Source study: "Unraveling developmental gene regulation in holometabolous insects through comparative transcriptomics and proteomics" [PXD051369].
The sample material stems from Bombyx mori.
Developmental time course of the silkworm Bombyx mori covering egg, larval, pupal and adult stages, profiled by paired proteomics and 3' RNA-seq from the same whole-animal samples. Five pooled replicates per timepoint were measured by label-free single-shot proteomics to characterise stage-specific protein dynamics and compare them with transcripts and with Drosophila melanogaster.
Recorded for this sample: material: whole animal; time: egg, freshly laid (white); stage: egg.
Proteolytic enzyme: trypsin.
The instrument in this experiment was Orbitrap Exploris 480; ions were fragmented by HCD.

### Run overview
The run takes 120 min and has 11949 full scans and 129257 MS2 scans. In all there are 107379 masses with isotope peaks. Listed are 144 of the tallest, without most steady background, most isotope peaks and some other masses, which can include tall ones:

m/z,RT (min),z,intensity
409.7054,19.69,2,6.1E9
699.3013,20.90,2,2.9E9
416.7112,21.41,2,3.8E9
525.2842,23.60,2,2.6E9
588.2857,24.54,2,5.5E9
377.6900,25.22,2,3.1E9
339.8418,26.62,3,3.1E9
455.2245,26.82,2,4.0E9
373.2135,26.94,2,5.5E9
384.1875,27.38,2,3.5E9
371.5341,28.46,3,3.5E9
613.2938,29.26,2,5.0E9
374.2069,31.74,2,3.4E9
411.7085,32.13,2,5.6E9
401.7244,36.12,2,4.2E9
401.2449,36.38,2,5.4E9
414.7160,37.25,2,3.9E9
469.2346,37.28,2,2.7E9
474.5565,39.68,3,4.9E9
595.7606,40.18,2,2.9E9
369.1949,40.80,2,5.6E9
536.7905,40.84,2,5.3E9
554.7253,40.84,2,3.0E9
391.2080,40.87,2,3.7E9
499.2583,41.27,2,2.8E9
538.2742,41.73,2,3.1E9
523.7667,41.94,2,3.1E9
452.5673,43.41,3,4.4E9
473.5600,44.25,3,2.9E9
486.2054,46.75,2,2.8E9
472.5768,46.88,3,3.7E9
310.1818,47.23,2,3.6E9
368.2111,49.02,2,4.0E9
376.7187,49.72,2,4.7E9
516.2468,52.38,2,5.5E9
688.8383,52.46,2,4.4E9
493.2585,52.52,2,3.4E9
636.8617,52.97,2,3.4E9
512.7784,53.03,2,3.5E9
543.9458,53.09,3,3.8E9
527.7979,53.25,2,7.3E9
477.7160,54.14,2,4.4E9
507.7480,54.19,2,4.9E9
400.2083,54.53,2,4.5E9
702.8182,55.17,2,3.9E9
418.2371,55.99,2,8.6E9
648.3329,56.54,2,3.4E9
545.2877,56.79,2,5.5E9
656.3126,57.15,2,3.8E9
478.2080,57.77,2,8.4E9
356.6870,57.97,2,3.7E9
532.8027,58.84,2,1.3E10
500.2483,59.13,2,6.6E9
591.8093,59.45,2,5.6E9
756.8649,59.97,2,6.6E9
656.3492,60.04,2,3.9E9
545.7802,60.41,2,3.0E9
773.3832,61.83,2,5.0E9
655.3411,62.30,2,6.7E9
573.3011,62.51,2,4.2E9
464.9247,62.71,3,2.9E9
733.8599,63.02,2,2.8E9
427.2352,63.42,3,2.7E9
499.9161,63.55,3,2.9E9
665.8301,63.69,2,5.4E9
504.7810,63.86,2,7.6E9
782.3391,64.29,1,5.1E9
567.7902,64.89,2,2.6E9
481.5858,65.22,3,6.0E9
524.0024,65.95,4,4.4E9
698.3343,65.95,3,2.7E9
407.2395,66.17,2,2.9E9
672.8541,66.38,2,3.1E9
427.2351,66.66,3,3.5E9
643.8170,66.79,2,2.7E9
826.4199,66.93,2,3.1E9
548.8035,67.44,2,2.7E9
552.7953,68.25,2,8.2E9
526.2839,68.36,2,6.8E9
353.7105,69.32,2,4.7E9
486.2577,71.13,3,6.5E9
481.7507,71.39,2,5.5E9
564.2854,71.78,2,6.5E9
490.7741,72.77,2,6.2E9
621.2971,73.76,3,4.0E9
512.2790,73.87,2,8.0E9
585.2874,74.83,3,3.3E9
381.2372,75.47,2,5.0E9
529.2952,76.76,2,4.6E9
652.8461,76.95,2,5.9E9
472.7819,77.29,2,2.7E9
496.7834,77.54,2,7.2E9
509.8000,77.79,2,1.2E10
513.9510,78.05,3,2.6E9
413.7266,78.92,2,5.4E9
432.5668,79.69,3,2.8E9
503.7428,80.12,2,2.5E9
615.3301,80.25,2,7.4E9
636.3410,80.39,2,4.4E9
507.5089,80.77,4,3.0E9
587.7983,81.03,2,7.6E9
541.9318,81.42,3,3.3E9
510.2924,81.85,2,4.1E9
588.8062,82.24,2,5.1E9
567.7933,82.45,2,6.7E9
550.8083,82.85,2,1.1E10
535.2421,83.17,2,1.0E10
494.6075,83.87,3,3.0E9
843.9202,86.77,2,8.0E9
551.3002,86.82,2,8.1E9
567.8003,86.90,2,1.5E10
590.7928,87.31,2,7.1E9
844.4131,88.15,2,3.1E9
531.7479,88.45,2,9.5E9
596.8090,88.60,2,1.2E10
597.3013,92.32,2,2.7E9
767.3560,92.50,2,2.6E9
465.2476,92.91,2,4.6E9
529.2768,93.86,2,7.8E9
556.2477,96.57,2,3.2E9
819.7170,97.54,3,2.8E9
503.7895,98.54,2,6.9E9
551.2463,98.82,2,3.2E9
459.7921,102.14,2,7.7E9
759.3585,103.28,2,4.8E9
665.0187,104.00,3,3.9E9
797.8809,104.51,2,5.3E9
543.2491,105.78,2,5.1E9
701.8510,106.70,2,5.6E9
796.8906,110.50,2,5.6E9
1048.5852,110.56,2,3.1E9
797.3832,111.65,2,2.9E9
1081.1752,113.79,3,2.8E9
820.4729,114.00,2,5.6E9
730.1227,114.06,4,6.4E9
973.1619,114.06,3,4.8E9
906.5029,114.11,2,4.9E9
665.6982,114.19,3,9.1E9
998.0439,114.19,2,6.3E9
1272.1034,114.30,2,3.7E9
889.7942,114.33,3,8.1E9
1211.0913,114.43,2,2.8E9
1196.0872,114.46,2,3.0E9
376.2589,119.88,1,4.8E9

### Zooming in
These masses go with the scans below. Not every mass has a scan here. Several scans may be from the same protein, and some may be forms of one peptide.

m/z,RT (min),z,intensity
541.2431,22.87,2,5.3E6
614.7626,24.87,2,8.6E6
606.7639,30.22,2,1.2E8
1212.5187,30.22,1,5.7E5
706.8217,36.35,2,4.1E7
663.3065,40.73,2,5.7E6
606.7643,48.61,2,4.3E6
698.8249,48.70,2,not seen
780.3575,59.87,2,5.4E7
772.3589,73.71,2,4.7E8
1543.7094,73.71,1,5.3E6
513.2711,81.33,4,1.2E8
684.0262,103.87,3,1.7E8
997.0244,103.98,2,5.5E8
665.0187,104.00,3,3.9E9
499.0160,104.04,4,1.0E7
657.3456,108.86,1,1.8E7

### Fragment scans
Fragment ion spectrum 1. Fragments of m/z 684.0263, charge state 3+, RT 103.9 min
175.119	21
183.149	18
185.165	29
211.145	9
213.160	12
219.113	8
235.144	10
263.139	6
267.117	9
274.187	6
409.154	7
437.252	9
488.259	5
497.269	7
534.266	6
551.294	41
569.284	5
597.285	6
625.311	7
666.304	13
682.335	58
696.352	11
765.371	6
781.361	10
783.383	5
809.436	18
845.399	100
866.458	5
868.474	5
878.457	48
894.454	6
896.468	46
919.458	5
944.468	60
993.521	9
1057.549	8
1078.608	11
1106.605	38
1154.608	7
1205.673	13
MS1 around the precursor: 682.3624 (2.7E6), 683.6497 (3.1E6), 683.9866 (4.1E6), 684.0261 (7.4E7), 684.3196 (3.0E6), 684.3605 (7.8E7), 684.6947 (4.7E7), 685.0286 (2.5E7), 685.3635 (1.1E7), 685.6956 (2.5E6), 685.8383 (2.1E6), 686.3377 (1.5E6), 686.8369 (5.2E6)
Peak identities: 175.119 = y1; 274.187 = y2; 437.252 = y3; 551.294 = y4; 682.335 = y5; 845.399 = y6; 944.468 = y7; 1057.549 = y8; 1154.608 = y9; 919.458 = y15 2+; 213.160 = b2; 625.311 = b5; 696.352 = b6; 809.436 = b7; 896.468 = b8; 993.521 = b9; 497.269 = b9 2+; 1106.605 = b10; 1205.673 = b11; 534.266 = y4-NH3; 878.457 = b8-H2O; 488.259 = b9-H2O 2+; 185.165 = a2; 868.474 = a8; 1078.608 = a10; 183.149 = internal-PI-CO; 211.145 = internal-PI; 235.144 = internal-VY-CO; 263.139 = internal-VY; 409.154 = internal-YMN
Leading candidate: IVSMH[Carbamidomethyl]ALSPIVYMNYVR
Match confidence: low
Not ruled out: IVSM[Carbamidomethyl]HALSPIVYMNYVR (very low)
Positional isomers that this scan does not fully resolve.

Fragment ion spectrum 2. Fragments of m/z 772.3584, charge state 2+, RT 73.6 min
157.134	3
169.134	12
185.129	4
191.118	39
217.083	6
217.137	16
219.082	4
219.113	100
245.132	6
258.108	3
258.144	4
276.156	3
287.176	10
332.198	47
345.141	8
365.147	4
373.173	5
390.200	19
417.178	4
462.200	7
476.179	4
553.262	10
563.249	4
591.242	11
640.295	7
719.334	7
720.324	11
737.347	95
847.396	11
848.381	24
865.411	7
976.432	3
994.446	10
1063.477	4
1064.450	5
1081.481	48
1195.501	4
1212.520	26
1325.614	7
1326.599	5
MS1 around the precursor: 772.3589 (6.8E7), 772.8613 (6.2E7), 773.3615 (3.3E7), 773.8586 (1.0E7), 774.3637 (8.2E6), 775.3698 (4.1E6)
Peak identities: 276.156 = y2; 390.200 = y3; 553.262 = y4; 640.295 = y5; 737.347 = y6; 865.411 = y7; 994.446 = y8; 1081.481 = y9; 1212.520 = y10; 1325.614 = y11; 219.113 = b2; 332.198 = b3; 258.144 = y2-H2O; 373.173 = y3-NH3; 719.334 = y6-H2O; 720.324 = y6-NH3; 847.396 = y7-H2O; 848.381 = y7-NH3; 976.432 = y8-H2O; 1063.477 = y9-H2O; 1064.450 = y9-NH3; 1195.501 = y10-NH3; 191.118 = a2; 157.134 = internal-AL-CO; 185.129 = internal-AL; 217.083 = internal-SE; 217.137 = internal-LM-CO; 219.082 = internal-MS; 245.132 = internal-LM; 258.108 = internal-EQ; 345.141 = internal-SEQ; 365.147 = internal-SYN; 462.200 = internal-PSYN; 476.179 = internal-MSEQ; 591.242 = internal-PSYNE
Leading candidate: FALMSEQPSYNEK
Match confidence: very high
Not ruled out: -

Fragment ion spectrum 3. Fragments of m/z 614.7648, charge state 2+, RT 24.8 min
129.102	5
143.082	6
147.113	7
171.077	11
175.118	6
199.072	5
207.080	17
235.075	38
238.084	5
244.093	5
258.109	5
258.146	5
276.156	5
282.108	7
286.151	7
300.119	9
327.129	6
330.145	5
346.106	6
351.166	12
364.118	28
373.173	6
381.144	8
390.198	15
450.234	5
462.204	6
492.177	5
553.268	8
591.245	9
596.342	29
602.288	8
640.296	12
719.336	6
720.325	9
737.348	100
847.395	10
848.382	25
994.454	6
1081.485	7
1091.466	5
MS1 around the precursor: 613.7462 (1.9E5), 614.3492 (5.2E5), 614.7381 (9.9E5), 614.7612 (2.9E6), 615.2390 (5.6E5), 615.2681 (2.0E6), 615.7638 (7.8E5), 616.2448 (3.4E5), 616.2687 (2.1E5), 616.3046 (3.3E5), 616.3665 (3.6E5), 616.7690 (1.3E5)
Relative to scan 2, the neutral mass is about 315.19 Da lighter. The peaks in common include scan 2's y2, y3, y4, y5, y6, y8 and y9.
Peak identities: 147.113 = y1; 276.156 = y2; 390.198 = y3; 553.268 = y4; 640.296 = y5; 737.348 = y6; 994.454 = y8; 1081.485 = y9; 235.075 = b2; 364.118 = b3; 492.177 = b4; 129.102 = y1-H2O; 258.146 = y2-H2O; 373.173 = y3-NH3; 719.336 = y6-H2O; 720.325 = y6-NH3; 847.395 = y7-H2O; 848.382 = y7-NH3; 171.077 = b2-CH4SO; 300.119 = b3-CH4SO; 346.106 = b3-H2O; 207.080 = a2; 244.093 = internal-NE; 258.109 = internal-EQ; 591.245 = internal-PSYNE
Leading candidate: M[Oxidation]SEQPSYNEK
Match confidence: very high
Not ruled out: -

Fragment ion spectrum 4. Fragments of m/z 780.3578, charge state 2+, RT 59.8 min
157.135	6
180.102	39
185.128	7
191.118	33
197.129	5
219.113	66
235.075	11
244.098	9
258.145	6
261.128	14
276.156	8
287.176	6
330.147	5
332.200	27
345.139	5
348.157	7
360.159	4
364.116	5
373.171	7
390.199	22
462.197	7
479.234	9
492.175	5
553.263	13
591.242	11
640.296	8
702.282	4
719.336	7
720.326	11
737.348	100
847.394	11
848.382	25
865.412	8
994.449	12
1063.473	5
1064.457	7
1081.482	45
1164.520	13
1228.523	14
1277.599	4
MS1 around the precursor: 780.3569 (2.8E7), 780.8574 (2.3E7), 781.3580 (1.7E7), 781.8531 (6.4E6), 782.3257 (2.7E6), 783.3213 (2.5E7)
Against scan 2, this peptide measures about 16.00 Da heavier. Shared peaks include that scan's y2, y3, y4, y5, y6, y7, y8 and y9. Shifted by that mass: that scan's y10 to 1228.523.
Peak identities: 276.156 = y2; 390.199 = y3; 553.263 = y4; 640.296 = y5; 737.348 = y6; 865.412 = y7; 994.449 = y8; 1081.482 = y9; 1228.523 = y10; 219.113 = b2; 332.200 = b3; 479.234 = b4; 258.145 = y2-H2O; 373.171 = y3-NH3; 719.336 = y6-H2O; 720.326 = y6-NH3; 847.394 = y7-H2O; 848.382 = y7-NH3; 1063.473 = y9-H2O; 1064.457 = y9-NH3; 1164.520 = y10-CH4SO; 1277.599 = y11-CH4SO; 191.118 = a2; 157.135 = internal-AL-CO; 185.128 = internal-AL; 235.075 = internal-M[Oxidation]S; 261.128 = internal-LM[Oxidation]; 330.147 = internal-PSY-H2O; 345.139 = internal-SEQ; 348.157 = internal-PSY; 364.116 = internal-M[Oxidation]SE; 462.197 = internal-PSYN; 492.175 = internal-M[Oxidation]SEQ; 591.242 = internal-PSYNE
Leading candidate: FALM[Oxidation]SEQPSYNEK
Match confidence: very high
Not ruled out: -

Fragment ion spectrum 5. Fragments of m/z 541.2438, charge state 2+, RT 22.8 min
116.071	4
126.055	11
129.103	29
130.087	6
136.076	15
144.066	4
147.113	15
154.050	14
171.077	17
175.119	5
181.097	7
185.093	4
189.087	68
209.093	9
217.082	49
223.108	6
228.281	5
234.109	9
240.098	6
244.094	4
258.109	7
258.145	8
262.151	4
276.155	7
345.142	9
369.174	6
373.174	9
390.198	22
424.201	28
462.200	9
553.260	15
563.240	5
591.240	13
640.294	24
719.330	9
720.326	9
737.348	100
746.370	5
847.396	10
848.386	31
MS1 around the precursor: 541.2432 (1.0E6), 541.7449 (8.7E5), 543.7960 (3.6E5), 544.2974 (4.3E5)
Compared with scan 2, the neutral mass is about 462.23 Da lighter. Recurring here: scan 2's y2, y3, y4, y5 and y6.
Peak identities: 147.113 = y1; 276.155 = y2; 390.198 = y3; 553.260 = y4; 640.294 = y5; 737.348 = y6; 369.174 = y6 2+; 217.082 = b2; 345.142 = b3; 129.103 = y1-H2O; 130.087 = y1-NH3; 258.145 = y2-H2O; 373.174 = y3-NH3; 719.330 = y6-H2O; 720.326 = y6-NH3; 847.396 = y7-H2O; 848.386 = y7-NH3; 424.201 = y7-H2O 2+; 189.087 = a2; 185.093 = internal-PS; 240.098 = internal-EQ-H2O; 244.094 = internal-NE; 258.109 = internal-EQ; 462.200 = internal-PSYN; 591.240 = internal-PSYNE; 136.076 = imm(Y)
Leading candidate: SEQPSYNEK
Match confidence: very high
Not ruled out: -

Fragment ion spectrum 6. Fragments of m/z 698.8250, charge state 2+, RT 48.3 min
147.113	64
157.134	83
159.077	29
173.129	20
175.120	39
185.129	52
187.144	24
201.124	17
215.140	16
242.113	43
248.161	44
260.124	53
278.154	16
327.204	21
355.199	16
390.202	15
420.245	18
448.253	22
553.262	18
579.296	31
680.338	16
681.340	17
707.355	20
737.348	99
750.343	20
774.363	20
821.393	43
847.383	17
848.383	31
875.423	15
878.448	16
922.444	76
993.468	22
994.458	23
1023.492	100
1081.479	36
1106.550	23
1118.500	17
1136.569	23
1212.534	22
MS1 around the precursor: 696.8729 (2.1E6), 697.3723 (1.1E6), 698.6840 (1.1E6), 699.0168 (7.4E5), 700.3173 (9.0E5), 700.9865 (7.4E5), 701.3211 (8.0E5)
Relative to scan 2, the neutral mass is about 147.07 Da lighter. Shared peaks include scan 2's y3, y4, y6, y8, y9 and y10. Moved by the same mass: that scan's b3 to 185.129 (b2 here).
Peak identities: 147.113 = y1; 390.202 = y3; 553.262 = y4; 737.348 = y6; 994.458 = y8; 1081.479 = y9; 1212.534 = y10; 185.129 = b2; 848.383 = y7-NH3; 157.134 = a2
Leading candidate: ALMSEQPSYNEK
Match confidence: very high
Not ruled out: -

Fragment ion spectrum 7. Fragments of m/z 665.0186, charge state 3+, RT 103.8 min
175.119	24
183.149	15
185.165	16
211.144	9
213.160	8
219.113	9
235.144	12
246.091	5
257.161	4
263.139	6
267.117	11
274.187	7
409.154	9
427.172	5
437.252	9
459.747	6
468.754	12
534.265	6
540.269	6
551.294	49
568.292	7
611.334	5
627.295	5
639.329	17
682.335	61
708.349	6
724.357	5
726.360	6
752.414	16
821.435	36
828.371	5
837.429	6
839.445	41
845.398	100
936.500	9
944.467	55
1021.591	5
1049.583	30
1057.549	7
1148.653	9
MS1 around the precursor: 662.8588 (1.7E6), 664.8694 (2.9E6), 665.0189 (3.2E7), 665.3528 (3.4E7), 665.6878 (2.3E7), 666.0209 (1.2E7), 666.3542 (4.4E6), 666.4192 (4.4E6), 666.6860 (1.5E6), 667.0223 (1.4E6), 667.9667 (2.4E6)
Peak identities: 175.119 = y1; 274.187 = y2; 437.252 = y3; 551.294 = y4; 682.335 = y5; 845.398 = y6; 944.467 = y7; 1057.549 = y8; 213.160 = b2; 568.292 = b5; 639.329 = b6; 752.414 = b7; 839.445 = b8; 936.500 = b9; 468.754 = b9 2+; 1049.583 = b10; 1148.653 = b11; 257.161 = y2-NH3; 534.265 = y4-NH3; 828.371 = y6-NH3; 821.435 = b8-H2O; 459.747 = b9-H2O 2+; 185.165 = a2; 611.334 = a6; 1021.591 = a10; 183.149 = internal-PI-CO; 211.144 = internal-PI; 235.144 = internal-VY-CO; 246.091 = internal-MN; 263.139 = internal-VY; 409.154 = internal-YMN
Leading candidate: IVSMHALSPIVYMNYVR
Match confidence: very high
Not ruled out: -

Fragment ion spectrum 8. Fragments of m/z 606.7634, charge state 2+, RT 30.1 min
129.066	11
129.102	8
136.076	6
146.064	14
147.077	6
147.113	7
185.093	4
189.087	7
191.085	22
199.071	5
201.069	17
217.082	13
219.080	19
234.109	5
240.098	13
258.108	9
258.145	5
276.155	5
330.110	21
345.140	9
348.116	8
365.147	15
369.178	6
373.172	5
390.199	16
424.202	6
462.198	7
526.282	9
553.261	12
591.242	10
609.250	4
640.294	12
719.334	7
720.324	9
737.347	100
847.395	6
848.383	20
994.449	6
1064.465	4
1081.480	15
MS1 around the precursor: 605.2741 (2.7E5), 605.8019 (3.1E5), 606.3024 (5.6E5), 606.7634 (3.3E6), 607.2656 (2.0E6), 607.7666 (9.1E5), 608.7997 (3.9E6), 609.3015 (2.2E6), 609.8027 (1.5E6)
Compared with scan 3, this peptide measures about 16.00 Da lighter. Shared peaks include that scan's y1, y2, y3, y4, y5, y6, y8 and y9.
Peak identities: 147.113 = y1; 276.155 = y2; 390.199 = y3; 553.261 = y4; 640.294 = y5; 737.347 = y6; 369.178 = y6 2+; 994.449 = y8; 1081.480 = y9; 219.080 = b2; 129.102 = y1-H2O; 258.145 = y2-H2O; 373.172 = y3-NH3; 719.334 = y6-H2O; 720.324 = y6-NH3; 847.395 = y7-H2O; 848.383 = y7-NH3; 424.202 = y7-H2O 2+; 201.069 = b2-H2O; 330.110 = b3-H2O; 191.085 = a2; 185.093 = internal-PS; 189.087 = internal-SE-CO; 199.071 = internal-SE-H2O; 217.082 = internal-SE; 240.098 = internal-EQ-H2O; 258.108 = internal-EQ; 345.140 = internal-SEQ; 365.147 = internal-SYN; 462.198 = internal-PSYN; 591.242 = internal-PSYNE; 136.076 = imm(Y)
Leading candidate: MSEQPSYNEK
Match confidence: very high
Not ruled out: -

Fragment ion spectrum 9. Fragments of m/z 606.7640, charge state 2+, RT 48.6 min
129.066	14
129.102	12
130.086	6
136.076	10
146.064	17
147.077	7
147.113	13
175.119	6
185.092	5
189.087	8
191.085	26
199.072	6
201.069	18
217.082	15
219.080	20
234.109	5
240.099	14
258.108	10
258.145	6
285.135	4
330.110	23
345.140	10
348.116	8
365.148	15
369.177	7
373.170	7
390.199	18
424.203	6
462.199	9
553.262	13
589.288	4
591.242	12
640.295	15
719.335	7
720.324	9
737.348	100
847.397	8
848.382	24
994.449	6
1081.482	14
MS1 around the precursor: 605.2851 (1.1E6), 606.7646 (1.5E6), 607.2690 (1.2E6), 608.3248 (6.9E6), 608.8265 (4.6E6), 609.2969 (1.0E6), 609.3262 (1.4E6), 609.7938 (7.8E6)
The same precursor as scan 8, but 19 min later. Shared peaks include scan 8's y1, y3, y4, y5, y6, y6 2+, y8 and y9.
Peak identities: 147.113 = y1; 390.199 = y3; 553.262 = y4; 640.295 = y5; 737.348 = y6; 369.177 = y6 2+; 994.449 = y8; 1081.482 = y9; 219.080 = b2; 129.102 = y1-H2O; 130.086 = y1-NH3; 258.145 = y2-H2O; 373.170 = y3-NH3; 719.335 = y6-H2O; 720.324 = y6-NH3; 847.397 = y7-H2O; 848.382 = y7-NH3; 424.203 = y7-H2O 2+; 201.069 = b2-H2O; 330.110 = b3-H2O; 191.085 = a2; 185.092 = internal-PS; 189.087 = internal-SE-CO; 199.072 = internal-SE-H2O; 217.082 = internal-SE; 240.099 = internal-EQ-H2O; 258.108 = internal-EQ; 345.140 = internal-SEQ; 365.148 = internal-SYN; 462.199 = internal-PSYN; 591.242 = internal-PSYNE; 136.076 = imm(Y)
Leading candidate: MSEQPSYNEK
Match confidence: very high
Not ruled out: -

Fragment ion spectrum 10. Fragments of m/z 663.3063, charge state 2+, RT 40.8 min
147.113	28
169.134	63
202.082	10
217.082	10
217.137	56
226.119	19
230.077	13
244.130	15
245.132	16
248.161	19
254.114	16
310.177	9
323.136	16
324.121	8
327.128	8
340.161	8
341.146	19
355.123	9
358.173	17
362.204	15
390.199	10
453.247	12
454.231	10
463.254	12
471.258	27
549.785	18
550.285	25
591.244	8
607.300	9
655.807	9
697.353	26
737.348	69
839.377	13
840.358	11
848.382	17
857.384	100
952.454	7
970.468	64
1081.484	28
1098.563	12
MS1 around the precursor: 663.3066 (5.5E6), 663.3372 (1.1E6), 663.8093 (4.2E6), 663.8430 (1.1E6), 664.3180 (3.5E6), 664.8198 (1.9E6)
Relative to scan 6, this peptide measures about 71.04 Da lighter. Shared peaks include scan 6's y1, y3, y6 and y9.
Peak identities: 147.113 = y1; 390.199 = y3; 737.348 = y6; 1081.484 = y9; 245.132 = b2; 848.382 = y7-NH3; 217.137 = a2; 591.244 = internal-PSYNE
Leading candidate: LMSEQPSYNEK
Match confidence: moderate
Not ruled out: -

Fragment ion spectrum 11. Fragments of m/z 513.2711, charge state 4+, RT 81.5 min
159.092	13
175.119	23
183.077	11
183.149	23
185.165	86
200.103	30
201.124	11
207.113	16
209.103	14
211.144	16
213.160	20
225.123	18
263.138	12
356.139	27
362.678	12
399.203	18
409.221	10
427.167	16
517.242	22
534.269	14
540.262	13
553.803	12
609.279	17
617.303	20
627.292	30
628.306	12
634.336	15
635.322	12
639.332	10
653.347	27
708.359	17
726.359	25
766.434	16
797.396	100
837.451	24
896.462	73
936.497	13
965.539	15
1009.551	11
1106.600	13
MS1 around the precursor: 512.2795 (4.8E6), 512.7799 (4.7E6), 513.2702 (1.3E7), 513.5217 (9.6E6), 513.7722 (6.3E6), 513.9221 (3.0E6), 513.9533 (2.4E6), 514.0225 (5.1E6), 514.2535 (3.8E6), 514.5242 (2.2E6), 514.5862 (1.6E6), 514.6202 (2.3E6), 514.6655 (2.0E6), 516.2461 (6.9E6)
Peak identities: 175.119 = y1; 213.160 = b2; 896.462 = b8; 1106.600 = b10; 553.803 = b10 2+; 534.269 = y4-NH3; 185.165 = a2
Leading candidate: IVSMH[Carbamidomethyl]ALSPIVYMNYVR
Match confidence: very low
Not ruled out: [Carbamidomethyl]-IVSMHALSPIVYMNYVR (very low)
Positional isomers that this scan does not fully resolve.

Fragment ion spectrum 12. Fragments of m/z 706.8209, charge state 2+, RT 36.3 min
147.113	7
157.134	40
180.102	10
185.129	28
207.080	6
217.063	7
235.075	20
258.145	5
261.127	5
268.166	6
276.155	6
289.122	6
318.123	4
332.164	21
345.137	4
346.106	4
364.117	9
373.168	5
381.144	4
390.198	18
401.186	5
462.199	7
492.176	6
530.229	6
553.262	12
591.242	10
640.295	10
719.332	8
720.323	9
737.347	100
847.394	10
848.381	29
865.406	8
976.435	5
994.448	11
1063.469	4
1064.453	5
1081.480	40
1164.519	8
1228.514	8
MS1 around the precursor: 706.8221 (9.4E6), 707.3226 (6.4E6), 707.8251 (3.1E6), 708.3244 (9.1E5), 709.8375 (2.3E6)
Compared with scan 6, the neutral mass is about 15.99 Da heavier. Shared peaks include that scan's b2, y1, y3, y4, y6, y8 and y9. Shifted by that mass: that scan's y10 to 1228.514.
Peak identities: 147.113 = y1; 276.155 = y2; 390.198 = y3; 553.262 = y4; 640.295 = y5; 737.347 = y6; 865.406 = y7; 994.448 = y8; 1081.480 = y9; 1228.514 = y10; 185.129 = b2; 332.164 = b3; 258.145 = y2-H2O; 373.168 = y3-NH3; 719.332 = y6-H2O; 720.323 = y6-NH3; 847.394 = y7-H2O; 848.381 = y7-NH3; 976.435 = y8-H2O; 1063.469 = y9-H2O; 1064.453 = y9-NH3; 1164.519 = y10-CH4SO; 268.166 = b3-CH4SO; 401.186 = b4-H2O; 530.229 = b5-H2O; 157.134 = a2; 207.080 = internal-M[Oxidation]S-CO; 217.063 = internal-M[Oxidation]S-H2O; 235.075 = internal-M[Oxidation]S; 261.127 = internal-LM[Oxidation]; 346.106 = internal-M[Oxidation]SE-H2O; 364.117 = internal-M[Oxidation]SE; 462.199 = internal-PSYN; 492.176 = internal-M[Oxidation]SEQ; 591.242 = internal-PSYNE
Leading candidate: ALM[Oxidation]SEQPSYNEK
Match confidence: very high
Not ruled out: -

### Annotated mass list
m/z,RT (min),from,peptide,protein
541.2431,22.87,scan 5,SEQPSYNEK,Egg-specific protein (Q17219)
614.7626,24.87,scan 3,M[Oxidation]SEQPSYNEK,Egg-specific protein (Q17219)
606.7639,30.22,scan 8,MSEQPSYNEK,Egg-specific protein (Q17219)
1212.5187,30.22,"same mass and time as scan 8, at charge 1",MSEQPSYNEK,Egg-specific protein (Q17219)
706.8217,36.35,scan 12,ALM[Oxidation]SEQPSYNEK,Egg-specific protein (Q17219)
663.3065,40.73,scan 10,LMSEQPSYNEK (uncertain),"Egg-specific protein (Q17219), if the peptide is right"
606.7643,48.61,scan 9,MSEQPSYNEK,Egg-specific protein (Q17219)
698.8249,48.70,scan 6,ALMSEQPSYNEK,Egg-specific protein (Q17219)
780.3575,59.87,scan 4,FALM[Oxidation]SEQPSYNEK,Egg-specific protein (Q17219)
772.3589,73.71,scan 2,FALMSEQPSYNEK,Egg-specific protein (Q17219)
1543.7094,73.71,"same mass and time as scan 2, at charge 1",FALMSEQPSYNEK,Egg-specific protein (Q17219)
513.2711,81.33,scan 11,IVSMH[Carbamidomethyl]ALSPIVYMNYVR (only a guess),"Egg-specific protein (Q17219), if the peptide is right"
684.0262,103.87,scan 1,IVSMH[Carbamidomethyl]ALSPIVYMNYVR (uncertain),"Egg-specific protein (Q17219), if the peptide is right"
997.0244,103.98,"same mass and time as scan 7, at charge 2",IVSMHALSPIVYMNYVR,Egg-specific protein (Q17219)
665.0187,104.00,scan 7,IVSMHALSPIVYMNYVR,Egg-specific protein (Q17219)
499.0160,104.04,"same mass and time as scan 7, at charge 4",IVSMHALSPIVYMNYVR,Egg-specific protein (Q17219)
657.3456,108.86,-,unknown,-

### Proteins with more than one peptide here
- Scans 2, 3, 4, 5, 6, 7, 8, 9 and 12: 5 peptides of Egg-specific protein (693022, Q17219). These scans cover residues 335-364 of its 559 residues. Scans 1, 10 and 11 may belong here too.